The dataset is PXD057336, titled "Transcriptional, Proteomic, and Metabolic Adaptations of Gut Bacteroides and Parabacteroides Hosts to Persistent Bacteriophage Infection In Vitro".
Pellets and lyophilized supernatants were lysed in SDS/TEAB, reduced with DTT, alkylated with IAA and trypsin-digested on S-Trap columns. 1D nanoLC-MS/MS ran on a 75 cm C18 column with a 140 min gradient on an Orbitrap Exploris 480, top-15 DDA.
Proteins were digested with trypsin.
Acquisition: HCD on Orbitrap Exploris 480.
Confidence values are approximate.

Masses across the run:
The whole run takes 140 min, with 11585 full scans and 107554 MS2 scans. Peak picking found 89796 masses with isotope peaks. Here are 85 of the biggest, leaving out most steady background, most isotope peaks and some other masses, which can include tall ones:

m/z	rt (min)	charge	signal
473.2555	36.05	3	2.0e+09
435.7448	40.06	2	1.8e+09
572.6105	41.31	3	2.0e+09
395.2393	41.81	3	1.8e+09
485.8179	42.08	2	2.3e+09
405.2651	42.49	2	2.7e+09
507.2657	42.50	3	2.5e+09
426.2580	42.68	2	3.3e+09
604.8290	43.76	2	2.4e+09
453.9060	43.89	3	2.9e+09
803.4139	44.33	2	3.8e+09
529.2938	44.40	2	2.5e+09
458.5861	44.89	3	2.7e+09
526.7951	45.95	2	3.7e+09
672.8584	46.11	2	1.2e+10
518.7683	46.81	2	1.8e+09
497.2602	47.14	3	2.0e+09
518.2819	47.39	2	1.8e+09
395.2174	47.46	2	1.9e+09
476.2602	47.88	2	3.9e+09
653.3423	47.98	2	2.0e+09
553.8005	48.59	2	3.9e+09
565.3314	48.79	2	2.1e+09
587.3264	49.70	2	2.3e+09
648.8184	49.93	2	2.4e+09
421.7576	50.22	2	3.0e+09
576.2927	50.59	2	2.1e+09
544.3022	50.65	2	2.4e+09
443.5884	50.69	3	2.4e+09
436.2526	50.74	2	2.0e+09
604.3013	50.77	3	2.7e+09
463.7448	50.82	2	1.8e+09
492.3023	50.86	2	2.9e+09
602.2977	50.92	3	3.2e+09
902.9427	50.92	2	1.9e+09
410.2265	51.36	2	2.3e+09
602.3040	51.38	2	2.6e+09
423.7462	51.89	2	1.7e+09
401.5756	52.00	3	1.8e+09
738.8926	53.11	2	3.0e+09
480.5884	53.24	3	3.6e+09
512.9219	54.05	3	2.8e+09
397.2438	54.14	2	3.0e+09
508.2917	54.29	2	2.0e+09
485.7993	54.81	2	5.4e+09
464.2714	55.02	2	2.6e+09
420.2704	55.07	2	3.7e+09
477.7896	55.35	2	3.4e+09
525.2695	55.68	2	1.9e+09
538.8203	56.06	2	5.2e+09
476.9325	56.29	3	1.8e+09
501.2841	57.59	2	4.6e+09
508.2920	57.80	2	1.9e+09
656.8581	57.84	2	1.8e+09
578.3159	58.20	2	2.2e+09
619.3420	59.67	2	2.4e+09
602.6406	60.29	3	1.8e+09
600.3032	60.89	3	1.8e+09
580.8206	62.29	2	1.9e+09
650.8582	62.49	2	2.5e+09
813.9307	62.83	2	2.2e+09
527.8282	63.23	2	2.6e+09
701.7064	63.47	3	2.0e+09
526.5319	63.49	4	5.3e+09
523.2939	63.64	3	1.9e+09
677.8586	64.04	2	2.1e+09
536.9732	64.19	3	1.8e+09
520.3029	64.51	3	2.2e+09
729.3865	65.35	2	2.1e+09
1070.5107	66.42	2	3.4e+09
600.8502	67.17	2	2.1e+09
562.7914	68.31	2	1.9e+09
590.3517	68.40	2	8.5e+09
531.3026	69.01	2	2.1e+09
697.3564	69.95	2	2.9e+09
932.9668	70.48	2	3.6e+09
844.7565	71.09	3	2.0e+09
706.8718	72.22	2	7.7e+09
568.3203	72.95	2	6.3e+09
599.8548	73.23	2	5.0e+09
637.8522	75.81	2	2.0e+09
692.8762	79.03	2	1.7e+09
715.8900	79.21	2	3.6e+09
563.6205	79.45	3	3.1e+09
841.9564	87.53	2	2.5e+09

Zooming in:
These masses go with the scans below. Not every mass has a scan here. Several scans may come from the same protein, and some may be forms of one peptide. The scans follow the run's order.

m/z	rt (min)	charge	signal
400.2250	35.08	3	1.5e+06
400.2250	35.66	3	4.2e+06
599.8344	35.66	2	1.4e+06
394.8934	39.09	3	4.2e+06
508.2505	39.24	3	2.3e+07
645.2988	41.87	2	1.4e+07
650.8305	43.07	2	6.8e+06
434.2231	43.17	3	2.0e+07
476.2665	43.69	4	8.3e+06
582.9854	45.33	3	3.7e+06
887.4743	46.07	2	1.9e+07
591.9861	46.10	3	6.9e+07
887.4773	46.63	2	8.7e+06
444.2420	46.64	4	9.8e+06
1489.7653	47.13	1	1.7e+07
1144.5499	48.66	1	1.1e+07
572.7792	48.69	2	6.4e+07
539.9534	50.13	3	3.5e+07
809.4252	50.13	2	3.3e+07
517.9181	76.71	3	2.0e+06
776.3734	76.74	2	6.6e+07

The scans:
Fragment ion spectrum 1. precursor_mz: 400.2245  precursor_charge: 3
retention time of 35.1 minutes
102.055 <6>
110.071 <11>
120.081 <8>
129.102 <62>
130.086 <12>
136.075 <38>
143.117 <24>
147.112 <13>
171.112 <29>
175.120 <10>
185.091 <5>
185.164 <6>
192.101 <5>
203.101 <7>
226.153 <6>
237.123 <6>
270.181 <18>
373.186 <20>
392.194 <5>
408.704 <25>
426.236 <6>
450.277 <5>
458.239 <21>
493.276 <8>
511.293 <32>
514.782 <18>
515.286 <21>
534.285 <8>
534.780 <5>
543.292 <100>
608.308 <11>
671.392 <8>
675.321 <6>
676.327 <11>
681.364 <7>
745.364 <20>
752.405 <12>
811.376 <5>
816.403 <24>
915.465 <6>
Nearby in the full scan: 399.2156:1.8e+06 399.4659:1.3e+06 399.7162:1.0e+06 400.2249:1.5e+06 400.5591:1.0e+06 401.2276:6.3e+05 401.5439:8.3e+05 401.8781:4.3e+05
Suggested sequence: IGLVAHDAM[+15.9949]KK
Confidence: 99%
From: Methylglyoxal synthase (mgsA, A0A414LG59, Bacteroides intestinalis)
Peak labels: 110.071: H immonium; 129.102: y1-H2O; 130.086: y1-NH3; 143.117: a2; 147.112: y1; 171.112: b2; 270.181: int(GLV); 373.186: y6++; 408.704: y7++; 458.239: y8++; 493.276: y4; 511.293: y10-CH4SO++; 514.782: y9++; 515.286: y9++ iso1; 534.285: y10-H2O++; 534.780: y10-NH3++; 543.292: y10++; 608.308: y5; 681.364: y6-CH4SO; 745.364: y6; 752.405: y7-CH4SO; 816.403: y7; 915.465: y8

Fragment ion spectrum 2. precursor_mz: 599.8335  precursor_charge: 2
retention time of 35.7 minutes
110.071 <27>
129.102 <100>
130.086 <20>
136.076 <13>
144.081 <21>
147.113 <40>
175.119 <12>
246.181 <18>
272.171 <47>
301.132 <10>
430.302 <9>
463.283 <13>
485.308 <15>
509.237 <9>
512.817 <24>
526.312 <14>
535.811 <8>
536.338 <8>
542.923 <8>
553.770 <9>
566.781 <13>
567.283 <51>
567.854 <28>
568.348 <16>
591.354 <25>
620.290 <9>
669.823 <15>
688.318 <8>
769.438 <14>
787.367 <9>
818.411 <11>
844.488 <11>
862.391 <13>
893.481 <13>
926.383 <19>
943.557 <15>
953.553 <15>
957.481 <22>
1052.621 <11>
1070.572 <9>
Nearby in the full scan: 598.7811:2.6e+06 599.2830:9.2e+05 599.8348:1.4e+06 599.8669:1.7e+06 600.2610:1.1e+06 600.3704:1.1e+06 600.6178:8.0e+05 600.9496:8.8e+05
Suggested sequence: KIGLVAHDAM[+15.9949]K
Confidence: 99%
From: Methylglyoxal synthase (mgsA, A0A414LG59, Bacteroides intestinalis)
Peak labels: 110.071: H immonium; 129.102: y1-H2O; 130.086: y1-NH3; 147.113: y1; 688.318: y6; 787.367: y7; 893.481: y9-CH4SO; 957.481: y9; 1070.572: y10
Likely also present: RAQAVKDALVK, 2+, precursor 599.87. Ions: 246.181: y2; 430.302: y4; 526.312: b5; 953.553: b9; 1052.621: b10

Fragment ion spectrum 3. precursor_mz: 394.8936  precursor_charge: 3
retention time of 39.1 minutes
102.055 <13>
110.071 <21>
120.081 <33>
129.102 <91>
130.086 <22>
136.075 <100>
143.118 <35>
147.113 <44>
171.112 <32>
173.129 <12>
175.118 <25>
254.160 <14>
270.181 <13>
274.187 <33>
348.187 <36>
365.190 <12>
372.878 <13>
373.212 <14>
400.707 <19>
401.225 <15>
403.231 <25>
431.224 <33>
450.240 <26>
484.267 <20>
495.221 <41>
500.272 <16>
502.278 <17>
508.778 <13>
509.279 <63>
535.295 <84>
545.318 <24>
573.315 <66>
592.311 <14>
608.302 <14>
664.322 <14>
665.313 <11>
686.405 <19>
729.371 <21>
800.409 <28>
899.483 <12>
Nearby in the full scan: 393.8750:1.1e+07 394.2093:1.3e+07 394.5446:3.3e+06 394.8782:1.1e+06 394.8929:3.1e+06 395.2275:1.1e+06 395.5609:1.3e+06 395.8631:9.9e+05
Compared with scan 1, this peptide measures about 15.99 Da lighter. Recurring here: scan 1's b2 and y1. Moved by the same mass, divided by the ion's charge: that scan's y5 to 592.311, y6 to 729.371, y6++ to 365.190, y7 to 800.409, y7++ to 400.707.
Suggested sequence: IGLVAHDAMKK
Confidence: 99%
From: Methylglyoxal synthase (mgsA, A0A414LG59, Bacteroides intestinalis)
Peak labels: 110.071: H immonium; 129.102: y1-H2O; 130.086: y1-NH3; 143.118: a2; 147.113: y1; 171.112: b2; 270.181: int(GLV); 365.190: y6++; 400.707: y7++; 450.240: y8++; 535.295: y10++; 592.311: y5; 729.371: y6; 800.409: y7; 899.483: y8
Likely also present: RPFTAIM[+15.9949]GGSK, 3+, precursor 394.21. Ions: 254.160: b2; 348.187: y4; 495.221: y5; 502.278: b4; 573.315: b5; 608.302: y6

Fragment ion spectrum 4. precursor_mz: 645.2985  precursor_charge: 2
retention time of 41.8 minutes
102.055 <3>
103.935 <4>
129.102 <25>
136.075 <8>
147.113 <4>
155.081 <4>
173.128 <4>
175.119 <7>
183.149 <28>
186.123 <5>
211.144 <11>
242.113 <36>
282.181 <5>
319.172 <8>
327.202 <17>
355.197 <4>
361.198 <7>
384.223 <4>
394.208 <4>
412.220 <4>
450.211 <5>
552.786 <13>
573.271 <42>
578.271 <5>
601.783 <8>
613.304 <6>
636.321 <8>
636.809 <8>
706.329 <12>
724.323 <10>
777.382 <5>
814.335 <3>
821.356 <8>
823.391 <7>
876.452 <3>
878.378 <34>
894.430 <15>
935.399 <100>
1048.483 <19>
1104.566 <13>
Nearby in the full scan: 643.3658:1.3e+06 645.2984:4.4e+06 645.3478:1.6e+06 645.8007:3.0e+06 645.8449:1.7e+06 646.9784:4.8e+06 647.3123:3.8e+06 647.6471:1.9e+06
Suggested sequence: SGPLGGDQQMGSR
Confidence: 99%
From: Methylglyoxal synthase (mgsA, A0A414LG59, Bacteroides intestinalis)
Peak labels: 155.081: int(GP); 175.119: y1; 183.149: int(PL-CO); 211.144: int(PL); 242.113: b3; 319.172: y3; 327.202: a4; 355.197: b4; 384.223: a5; 394.208: b5-H2O; 412.220: b5; 450.211: y4; 573.271: y11++; 578.271: y5; 601.783: y12++; 706.329: y6; 821.356: y7; 878.378: y8; 935.399: y9; 1048.483: y10

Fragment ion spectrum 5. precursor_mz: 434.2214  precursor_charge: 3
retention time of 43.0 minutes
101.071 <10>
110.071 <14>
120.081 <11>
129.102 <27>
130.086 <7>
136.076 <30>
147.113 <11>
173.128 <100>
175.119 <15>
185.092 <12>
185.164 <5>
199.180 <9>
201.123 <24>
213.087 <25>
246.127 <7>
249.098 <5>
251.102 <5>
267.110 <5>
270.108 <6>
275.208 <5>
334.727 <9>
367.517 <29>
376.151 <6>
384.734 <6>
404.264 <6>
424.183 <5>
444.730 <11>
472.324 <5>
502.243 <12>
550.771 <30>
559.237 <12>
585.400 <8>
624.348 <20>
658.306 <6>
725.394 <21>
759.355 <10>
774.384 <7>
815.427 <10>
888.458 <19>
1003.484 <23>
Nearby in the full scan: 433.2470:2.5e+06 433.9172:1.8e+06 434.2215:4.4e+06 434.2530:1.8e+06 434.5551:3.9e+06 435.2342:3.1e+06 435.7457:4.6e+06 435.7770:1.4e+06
Suggested sequence: TVPDYTGYTKR
Confidence: 99%
From: Methylglyoxal synthase (mgsA, A0A414LG59, Bacteroides intestinalis)
Peak labels: 136.076: Y immonium; 173.128: a2; 175.119: y1; 185.092: int(PD-CO); 201.123: b2; 213.087: int(PD); 367.517: y9+++; 376.151: int(PDY); 404.264: y3; 444.730: y7++; 502.243: y8++; 550.771: y9++; 624.348: y5; 725.394: y6; 888.458: y7; 1003.484: y8

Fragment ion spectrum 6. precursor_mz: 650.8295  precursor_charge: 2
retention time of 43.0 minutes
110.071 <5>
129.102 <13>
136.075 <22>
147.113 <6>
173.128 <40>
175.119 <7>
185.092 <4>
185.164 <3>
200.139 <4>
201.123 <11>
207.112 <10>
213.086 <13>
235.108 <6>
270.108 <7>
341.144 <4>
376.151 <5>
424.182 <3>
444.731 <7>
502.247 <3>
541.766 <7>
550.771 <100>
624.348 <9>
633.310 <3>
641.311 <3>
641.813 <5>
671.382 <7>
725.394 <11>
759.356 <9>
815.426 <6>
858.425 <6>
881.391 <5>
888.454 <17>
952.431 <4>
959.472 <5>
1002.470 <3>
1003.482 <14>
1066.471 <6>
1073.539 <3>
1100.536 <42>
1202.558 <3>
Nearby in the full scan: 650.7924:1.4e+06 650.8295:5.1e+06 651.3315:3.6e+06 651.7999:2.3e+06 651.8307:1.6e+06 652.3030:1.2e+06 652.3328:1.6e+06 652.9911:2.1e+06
The same neutral mass as scan 5, in a different charge state and at about the same time. The peaks in common include that scan's y1, y5, y6, y7, y7++, y8, y8++ and y9++.
Suggested sequence: TVPDYTGYTKR
Confidence: 99%
From: Methylglyoxal synthase (mgsA, A0A414LG59, Bacteroides intestinalis)
Peak labels: 136.075: Y immonium; 173.128: a2; 175.119: y1; 185.092: int(PD-CO); 201.123: b2; 213.086: int(PD); 376.151: int(PDY); 444.731: y7++; 502.247: y8++; 541.766: y9-H2O++; 550.771: y9++; 624.348: y5; 725.394: y6; 888.454: y7; 1003.482: y8; 1100.536: y9

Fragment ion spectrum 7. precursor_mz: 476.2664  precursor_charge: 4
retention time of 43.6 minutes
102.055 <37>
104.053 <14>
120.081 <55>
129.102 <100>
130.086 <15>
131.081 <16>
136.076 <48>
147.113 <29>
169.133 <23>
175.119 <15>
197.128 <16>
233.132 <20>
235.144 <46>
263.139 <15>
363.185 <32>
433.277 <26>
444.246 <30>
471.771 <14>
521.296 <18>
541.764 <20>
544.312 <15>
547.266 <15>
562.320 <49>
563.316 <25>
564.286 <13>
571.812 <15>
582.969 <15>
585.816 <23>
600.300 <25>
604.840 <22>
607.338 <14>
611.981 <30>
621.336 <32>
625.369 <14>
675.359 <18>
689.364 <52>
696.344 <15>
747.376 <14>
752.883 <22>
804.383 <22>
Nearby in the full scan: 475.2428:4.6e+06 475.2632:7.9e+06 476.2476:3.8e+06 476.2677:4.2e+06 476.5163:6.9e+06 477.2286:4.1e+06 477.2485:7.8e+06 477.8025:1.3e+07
Suggested sequence: RFENKPVVAEAVESAKK
Confidence: 99%
From: Methylglyoxal synthase (mgsA, A0A414LG59, Bacteroides intestinalis)
Peak labels: 102.055: E immonium; 120.081: F immonium; 129.102: y1-H2O; 130.086: y1-NH3; 147.113: y1; 433.277: y4; 521.296: b9++; 544.312: y5-H2O; 547.266: b4; 562.320: y5; 585.816: b10++; 621.336: b11++; 675.359: b5

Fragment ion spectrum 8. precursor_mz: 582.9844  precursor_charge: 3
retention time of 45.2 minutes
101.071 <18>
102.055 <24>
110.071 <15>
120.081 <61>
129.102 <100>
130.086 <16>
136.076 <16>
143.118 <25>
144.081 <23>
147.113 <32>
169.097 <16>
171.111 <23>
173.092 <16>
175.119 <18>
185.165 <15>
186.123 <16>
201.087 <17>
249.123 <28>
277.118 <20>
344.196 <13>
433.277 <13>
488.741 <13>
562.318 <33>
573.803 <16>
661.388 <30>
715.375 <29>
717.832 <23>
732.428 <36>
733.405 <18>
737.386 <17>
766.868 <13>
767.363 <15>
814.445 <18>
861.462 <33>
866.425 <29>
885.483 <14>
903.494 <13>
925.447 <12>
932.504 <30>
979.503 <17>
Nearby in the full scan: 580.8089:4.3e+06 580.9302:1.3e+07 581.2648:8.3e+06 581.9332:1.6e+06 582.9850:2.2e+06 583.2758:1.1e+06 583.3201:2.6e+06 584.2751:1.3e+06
Suggested sequence: FENKPVVAEAVESAKK with an M+1 precursor
Confidence: 99%
From: Methylglyoxal synthase (mgsA, A0A414LG59, Bacteroides intestinalis)
Peak labels: 102.055: E immonium; 120.081: F immonium; 129.102: y1-H2O; 130.086: y1-NH3; 143.118: int(VA-CO); 147.113: y1; 171.111: int(VA); 173.092: int(AE-CO); 201.087: int(AE); 249.123: a2; 277.118: b2; 433.277: y4; 562.318: y5; 661.388: y6; 715.375: b6; 732.428: y7; 814.445: b7; 861.462: y8; 885.483: b8; 932.504: y9

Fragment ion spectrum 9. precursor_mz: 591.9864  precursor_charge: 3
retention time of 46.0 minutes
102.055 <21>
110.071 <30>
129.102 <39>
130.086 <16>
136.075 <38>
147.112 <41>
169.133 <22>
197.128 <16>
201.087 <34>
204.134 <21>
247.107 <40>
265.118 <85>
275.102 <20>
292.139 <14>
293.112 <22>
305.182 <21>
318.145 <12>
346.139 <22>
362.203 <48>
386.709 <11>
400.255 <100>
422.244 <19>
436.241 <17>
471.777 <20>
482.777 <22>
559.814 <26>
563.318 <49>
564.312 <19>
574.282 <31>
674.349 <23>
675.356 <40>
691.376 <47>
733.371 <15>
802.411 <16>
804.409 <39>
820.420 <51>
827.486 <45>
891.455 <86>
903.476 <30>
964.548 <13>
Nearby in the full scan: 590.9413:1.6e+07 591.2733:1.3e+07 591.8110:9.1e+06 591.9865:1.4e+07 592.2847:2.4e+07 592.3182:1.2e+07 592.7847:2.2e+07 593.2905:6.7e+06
Against scan 7, this peptide measures about 128.10 Da lighter. The peaks in common include that scan's b5 and y1. Shifted by that mass: that scan's y4 to 305.182 (y3 here).
Suggested sequence: RFENKPVVAEAVESAK
Confidence: 90%
From: Methylglyoxal synthase (mgsA, A0A414LG59, Bacteroides intestinalis)
Peak labels: 102.055: E immonium; 129.102: y1-H2O; 130.086: y1-NH3; 147.112: y1; 305.182: y3; 386.709: b6++; 436.241: b7++; 675.356: b5; 733.371: y7; 804.409: y8; 903.476: y9
Likely also present: EYAEQYPGVK, 2+, precursor 592.28. Ions: 293.112: b2; 400.255: y4; 563.318: y5; 691.376: y6; 820.420: y7; 891.455: y8

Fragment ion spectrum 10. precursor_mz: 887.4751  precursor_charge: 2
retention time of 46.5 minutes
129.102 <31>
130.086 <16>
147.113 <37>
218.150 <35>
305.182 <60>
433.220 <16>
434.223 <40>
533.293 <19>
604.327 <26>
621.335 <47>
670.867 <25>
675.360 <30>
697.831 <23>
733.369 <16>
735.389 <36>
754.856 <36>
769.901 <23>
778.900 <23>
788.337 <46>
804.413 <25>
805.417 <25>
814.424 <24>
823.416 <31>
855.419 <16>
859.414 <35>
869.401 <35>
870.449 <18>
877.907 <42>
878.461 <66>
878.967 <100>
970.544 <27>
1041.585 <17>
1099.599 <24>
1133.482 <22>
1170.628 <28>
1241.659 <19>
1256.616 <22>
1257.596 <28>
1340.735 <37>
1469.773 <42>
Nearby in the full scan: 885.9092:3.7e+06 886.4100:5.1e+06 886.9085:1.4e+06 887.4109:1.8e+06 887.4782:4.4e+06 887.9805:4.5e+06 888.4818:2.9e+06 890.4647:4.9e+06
The same neutral mass as scan 9, in a different charge state. The peaks in common include that scan's b5, y1, y3, y7 and y8.
Suggested sequence: RFENKPVVAEAVESAK
Confidence: 99%
From: Methylglyoxal synthase (mgsA, A0A414LG59, Bacteroides intestinalis)
Peak labels: 129.102: y1-H2O; 130.086: y1-NH3; 147.113: y1; 218.150: y2; 305.182: y3; 433.220: b3; 434.223: y4; 533.293: y5; 604.327: y6; 621.335: b11++; 670.867: b12++; 675.360: b5; 733.369: y7; 735.389: b13++; 769.901: b14-H2O++; 778.900: b14++; 804.413: y8; 805.417: b15-H2O++; 814.424: b15++; 878.461: precursor-H2O++; 878.967: precursor-NH3++; 970.544: b8; 1041.585: b9; 1099.599: y11; 1170.628: b10; 1241.659: b11; 1340.735: b12; 1469.773: b13

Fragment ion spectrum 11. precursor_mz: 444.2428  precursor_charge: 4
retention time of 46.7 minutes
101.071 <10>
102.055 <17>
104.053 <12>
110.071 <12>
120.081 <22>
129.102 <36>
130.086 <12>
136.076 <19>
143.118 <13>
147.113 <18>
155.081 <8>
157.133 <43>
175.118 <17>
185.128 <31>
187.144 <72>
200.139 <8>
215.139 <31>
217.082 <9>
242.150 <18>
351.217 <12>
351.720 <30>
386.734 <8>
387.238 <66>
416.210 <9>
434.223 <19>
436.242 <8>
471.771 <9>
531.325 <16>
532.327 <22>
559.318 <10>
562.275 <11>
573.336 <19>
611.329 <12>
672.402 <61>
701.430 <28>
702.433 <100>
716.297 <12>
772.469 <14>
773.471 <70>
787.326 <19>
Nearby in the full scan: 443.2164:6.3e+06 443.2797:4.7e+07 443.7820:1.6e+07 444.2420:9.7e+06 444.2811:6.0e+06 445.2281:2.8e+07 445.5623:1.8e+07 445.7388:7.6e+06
Suggested sequence: RFENKPVVAEAVESAK
Confidence: 60%
From: Methylglyoxal synthase (mgsA, A0A414LG59, Bacteroides intestinalis), if the peptide is right
Peak labels: 102.055: E immonium; 120.081: F immonium; 129.102: y1-H2O; 130.086: y1-NH3; 147.113: y1; 200.139: y2-H2O; 416.210: y4-H2O; 434.223: y4; 436.242: b7++

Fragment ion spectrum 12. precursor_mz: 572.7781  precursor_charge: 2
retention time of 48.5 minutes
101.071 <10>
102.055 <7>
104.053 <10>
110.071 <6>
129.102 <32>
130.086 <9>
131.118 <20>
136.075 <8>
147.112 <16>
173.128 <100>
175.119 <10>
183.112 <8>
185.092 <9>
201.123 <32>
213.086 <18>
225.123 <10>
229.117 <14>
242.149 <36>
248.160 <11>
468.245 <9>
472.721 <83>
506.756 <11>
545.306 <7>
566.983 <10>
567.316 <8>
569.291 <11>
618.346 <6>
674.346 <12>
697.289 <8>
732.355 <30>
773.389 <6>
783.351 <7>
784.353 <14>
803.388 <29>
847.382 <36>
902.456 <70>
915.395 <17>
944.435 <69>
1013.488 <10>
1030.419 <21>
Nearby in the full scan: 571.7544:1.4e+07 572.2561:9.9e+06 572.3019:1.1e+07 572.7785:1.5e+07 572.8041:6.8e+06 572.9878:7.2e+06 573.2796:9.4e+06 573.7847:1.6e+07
Against scan 5, this peptide measures about 156.10 Da lighter. Recurring here: scan 5's b2. Shifted by that mass: that scan's y3 to 248.160 (y2 here), y5 to 468.245 (y4 here), y6 to 569.291 (y5 here), y7 to 732.355 (y6 here), y8 to 847.382 (y7 here).
Suggested sequence: TVPDYTGYTK
Confidence: 99%
From: Methylglyoxal synthase (mgsA, A0A414LG59, Bacteroides intestinalis)
Peak labels: 129.102: y1-H2O; 130.086: y1-NH3; 136.075: Y immonium; 147.112: y1; 173.128: a2; 183.112: b2-H2O; 185.092: int(PD-CO); 201.123: b2; 213.086: int(PD); 248.160: y2; 468.245: y4; 472.721: y8++; 569.291: y5; 732.355: y6; 847.382: y7; 944.435: y8

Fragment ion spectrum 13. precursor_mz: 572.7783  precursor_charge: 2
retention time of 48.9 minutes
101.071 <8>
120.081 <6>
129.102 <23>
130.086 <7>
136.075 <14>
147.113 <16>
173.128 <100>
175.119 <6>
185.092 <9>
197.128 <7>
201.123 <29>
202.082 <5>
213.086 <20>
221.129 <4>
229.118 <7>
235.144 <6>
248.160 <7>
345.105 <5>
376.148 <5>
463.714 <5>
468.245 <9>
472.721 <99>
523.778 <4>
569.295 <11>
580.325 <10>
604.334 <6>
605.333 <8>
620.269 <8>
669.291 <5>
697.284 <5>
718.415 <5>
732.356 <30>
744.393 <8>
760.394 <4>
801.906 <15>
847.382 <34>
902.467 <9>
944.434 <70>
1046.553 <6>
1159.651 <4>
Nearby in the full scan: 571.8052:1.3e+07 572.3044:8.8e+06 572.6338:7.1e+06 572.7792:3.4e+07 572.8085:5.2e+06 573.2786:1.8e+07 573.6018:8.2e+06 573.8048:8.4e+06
The same precursor as scan 12 and at about the same time. The peaks in common include scan 12's y1, y2, y4, y5, y6, y7, y8 and y8++.
Suggested sequence: TVPDYTGYTK
Confidence: 99%
From: Methylglyoxal synthase (mgsA, A0A414LG59, Bacteroides intestinalis)
Peak labels: 129.102: y1-H2O; 130.086: y1-NH3; 136.075: Y immonium; 147.113: y1; 173.128: a2; 185.092: int(PD-CO); 197.128: int(VP); 201.123: b2; 213.086: int(PD); 248.160: y2; 376.148: int(PDY); 463.714: y8-H2O++; 468.245: y4; 472.721: y8++; 569.295: y5; 697.284: int(PDYTGY); 732.356: y6; 847.382: y7; 944.434: y8

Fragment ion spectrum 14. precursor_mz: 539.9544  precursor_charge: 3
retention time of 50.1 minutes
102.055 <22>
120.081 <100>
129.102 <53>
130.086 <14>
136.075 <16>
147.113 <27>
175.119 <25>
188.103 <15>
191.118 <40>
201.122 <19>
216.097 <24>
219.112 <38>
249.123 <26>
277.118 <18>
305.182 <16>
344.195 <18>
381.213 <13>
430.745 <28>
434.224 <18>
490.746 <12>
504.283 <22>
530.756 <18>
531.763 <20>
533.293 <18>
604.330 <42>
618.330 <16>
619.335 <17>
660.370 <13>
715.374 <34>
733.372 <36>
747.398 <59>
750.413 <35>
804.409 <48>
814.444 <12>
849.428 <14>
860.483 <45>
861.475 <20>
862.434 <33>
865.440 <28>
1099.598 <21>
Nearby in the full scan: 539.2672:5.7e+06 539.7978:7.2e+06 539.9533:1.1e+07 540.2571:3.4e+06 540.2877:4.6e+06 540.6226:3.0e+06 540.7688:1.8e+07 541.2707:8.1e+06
Against scan 10, the neutral mass is about 156.09 Da lighter. The peaks in common include that scan's y1, y3, y4, y5, y6, y7, y8 and y11. Moved by the same mass: scan 10's b3 to 277.118 (b2 here), b8 to 814.444 (b7 here).
Suggested sequence: FENKPVVAEAVESAK
Confidence: 99%
From: Methylglyoxal synthase (mgsA, A0A414LG59, Bacteroides intestinalis)
Peak labels: 102.055: E immonium; 120.081: F immonium; 129.102: y1-H2O; 130.086: y1-NH3; 147.113: y1; 201.122: y2-NH3; 249.123: a2; 277.118: b2; 305.182: y3; 434.224: y4; 533.293: y5; 604.330: y6; 715.374: b6; 733.372: y7; 804.409: y8; 814.444: b7; 1099.598: y11
Likely also present: GGTDGAQLSFK, 2+, precursor 540.77. Ions: 216.097: b3; 381.213: y3; 750.413: y7; 865.440: y8

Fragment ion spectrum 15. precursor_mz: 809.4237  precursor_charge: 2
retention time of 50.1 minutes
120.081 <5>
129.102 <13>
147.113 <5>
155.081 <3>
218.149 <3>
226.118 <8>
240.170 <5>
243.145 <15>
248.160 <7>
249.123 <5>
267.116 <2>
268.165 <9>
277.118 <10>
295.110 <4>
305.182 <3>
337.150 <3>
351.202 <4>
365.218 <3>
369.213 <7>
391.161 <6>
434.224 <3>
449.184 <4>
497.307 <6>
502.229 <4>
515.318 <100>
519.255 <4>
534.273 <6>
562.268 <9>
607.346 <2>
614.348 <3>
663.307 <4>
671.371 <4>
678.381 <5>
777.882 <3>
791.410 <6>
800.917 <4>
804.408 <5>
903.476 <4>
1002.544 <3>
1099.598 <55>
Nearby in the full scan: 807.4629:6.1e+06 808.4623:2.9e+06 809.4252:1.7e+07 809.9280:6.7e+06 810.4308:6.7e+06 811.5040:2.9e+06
The same neutral mass as scan 14, at another charge and at about the same time. The peaks in common include scan 14's b2, y1, y3, y4, y8 and y11.
Suggested sequence: FENKPVVAEAVESAK
Confidence: 99%
From: Methylglyoxal synthase (mgsA, A0A414LG59, Bacteroides intestinalis)
Peak labels: 120.081: F immonium; 129.102: y1-H2O; 147.113: y1; 218.149: y2; 249.123: a2; 277.118: b2; 305.182: y3; 391.161: b3; 434.224: y4; 502.229: b4-NH3; 519.255: b4; 534.273: b10-H2O++; 614.348: y12++; 671.371: y13++; 800.917: precursor-NH3++; 804.408: y8; 903.476: y9; 1002.544: y10; 1099.598: y11

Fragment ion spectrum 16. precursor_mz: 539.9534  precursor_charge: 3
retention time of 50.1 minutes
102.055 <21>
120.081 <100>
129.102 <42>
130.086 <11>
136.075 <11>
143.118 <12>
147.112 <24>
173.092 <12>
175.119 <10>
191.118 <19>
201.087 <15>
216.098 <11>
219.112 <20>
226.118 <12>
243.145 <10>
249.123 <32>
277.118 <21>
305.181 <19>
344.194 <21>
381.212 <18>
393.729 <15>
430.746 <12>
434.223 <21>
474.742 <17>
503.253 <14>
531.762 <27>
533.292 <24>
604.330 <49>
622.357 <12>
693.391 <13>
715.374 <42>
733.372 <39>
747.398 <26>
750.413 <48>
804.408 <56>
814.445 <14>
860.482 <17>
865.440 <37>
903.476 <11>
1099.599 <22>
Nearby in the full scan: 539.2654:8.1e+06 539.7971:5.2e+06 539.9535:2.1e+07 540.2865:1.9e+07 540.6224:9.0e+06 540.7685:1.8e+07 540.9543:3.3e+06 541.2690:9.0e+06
The same precursor as scan 14 and at about the same time. Recurring here: scan 14's y1, y3, y4, y5, y6, y7, y8 and y11.
Suggested sequence: FENKPVVAEAVESAK
Confidence: 99%
From: Methylglyoxal synthase (mgsA, A0A414LG59, Bacteroides intestinalis)
Peak labels: 102.055: E immonium; 120.081: F immonium; 129.102: y1-H2O; 130.086: y1-NH3; 147.112: y1; 173.092: int(AE-CO); 201.087: int(AE); 243.145: int(NK); 249.123: a2; 277.118: b2; 305.181: y3; 434.223: y4; 533.292: y5; 604.330: y6; 715.374: b6; 733.372: y7; 804.408: y8; 814.445: b7; 903.476: y9; 1099.599: y11
Likely also present: GGTDGAQLSFK, 2+, precursor 540.77. Ions: 216.098: b3; 381.212: y3; 622.357: y5; 693.391: y6; 750.413: y7; 865.440: y8

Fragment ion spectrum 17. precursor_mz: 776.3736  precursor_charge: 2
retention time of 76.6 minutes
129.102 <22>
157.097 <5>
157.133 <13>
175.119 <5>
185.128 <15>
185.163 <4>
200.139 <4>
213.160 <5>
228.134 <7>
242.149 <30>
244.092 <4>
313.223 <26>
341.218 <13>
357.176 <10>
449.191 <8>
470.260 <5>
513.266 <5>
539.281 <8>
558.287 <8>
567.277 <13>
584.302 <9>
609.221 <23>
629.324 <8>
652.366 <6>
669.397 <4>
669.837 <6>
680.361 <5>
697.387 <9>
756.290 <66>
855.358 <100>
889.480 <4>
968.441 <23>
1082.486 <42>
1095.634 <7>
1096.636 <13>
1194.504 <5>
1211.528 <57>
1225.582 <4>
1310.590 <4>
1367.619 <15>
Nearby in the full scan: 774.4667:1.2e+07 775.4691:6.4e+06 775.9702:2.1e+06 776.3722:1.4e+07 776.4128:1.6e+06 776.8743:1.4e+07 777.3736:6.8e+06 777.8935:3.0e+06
Suggested sequence: LAGVENIVFC[+57.0215]C[+57.0215]NR
Confidence: 99%
From: Methylglyoxal synthase (mgsA, A0A414LG59, Bacteroides intestinalis)
Peak labels: 129.102: int(GV-CO); 157.097: int(GV); 157.133: a2; 175.119: y1; 185.128: b2; 185.163: int(IV-CO); 200.139: int(NI-CO); 213.160: int(IV); 228.134: int(NI); 242.149: b3; 244.092: int(EN); 313.223: a4; 341.218: b4; 357.176: int(ENI); 449.191: y3; 470.260: b5; 567.277: b6-NH3; 584.302: b6; 609.221: y4; 680.361: b7-NH3; 697.387: b7; 756.290: y5; 855.358: y6; 968.441: y7; 1082.486: y8; 1194.504: y9-NH3; 1211.528: y9; 1310.590: y10; 1367.619: y11

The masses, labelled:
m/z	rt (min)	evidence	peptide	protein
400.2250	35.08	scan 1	IGLVAHDAM[+15.9949]KK	mgsA
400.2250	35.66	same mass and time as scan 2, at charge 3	KIGLVAHDAM[+15.9949]K	mgsA
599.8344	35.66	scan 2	KIGLVAHDAM[+15.9949]K	mgsA
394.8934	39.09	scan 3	IGLVAHDAMKK	mgsA
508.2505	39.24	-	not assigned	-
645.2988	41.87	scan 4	SGPLGGDQQMGSR	mgsA
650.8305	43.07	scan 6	TVPDYTGYTKR	mgsA
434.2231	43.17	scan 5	TVPDYTGYTKR	mgsA
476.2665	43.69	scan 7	RFENKPVVAEAVESAKK	mgsA
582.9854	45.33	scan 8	FENKPVVAEAVESAKK with an M+1 precursor	mgsA
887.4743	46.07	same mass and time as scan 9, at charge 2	RFENKPVVAEAVESAK	mgsA
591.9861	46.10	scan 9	RFENKPVVAEAVESAK	mgsA
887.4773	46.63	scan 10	RFENKPVVAEAVESAK	mgsA
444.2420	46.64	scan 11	RFENKPVVAEAVESAK (uncertain)	mgsA, if the peptide is right
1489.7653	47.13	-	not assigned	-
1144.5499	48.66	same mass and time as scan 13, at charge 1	TVPDYTGYTK	mgsA
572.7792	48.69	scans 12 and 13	TVPDYTGYTK	mgsA
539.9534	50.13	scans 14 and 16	FENKPVVAEAVESAK	mgsA
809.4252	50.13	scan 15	FENKPVVAEAVESAK	mgsA
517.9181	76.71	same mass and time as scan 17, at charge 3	LAGVENIVFC[+57.0215]C[+57.0215]NR	mgsA
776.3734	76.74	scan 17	LAGVENIVFC[+57.0215]C[+57.0215]NR	mgsA

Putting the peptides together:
- Scans 1, 2, 3, 4, 5, 6, 7, 8, 9, 10, 12, 13, 14, 15, 16 and 17: 10 peptides of Methylglyoxal synthase (mgsA, A0A414LG59, Bacteroides intestinalis). These scans cover residues 7-18, 66-78, 109-121 and 141-167 of its 173 residues. Scan 11 may belong here too.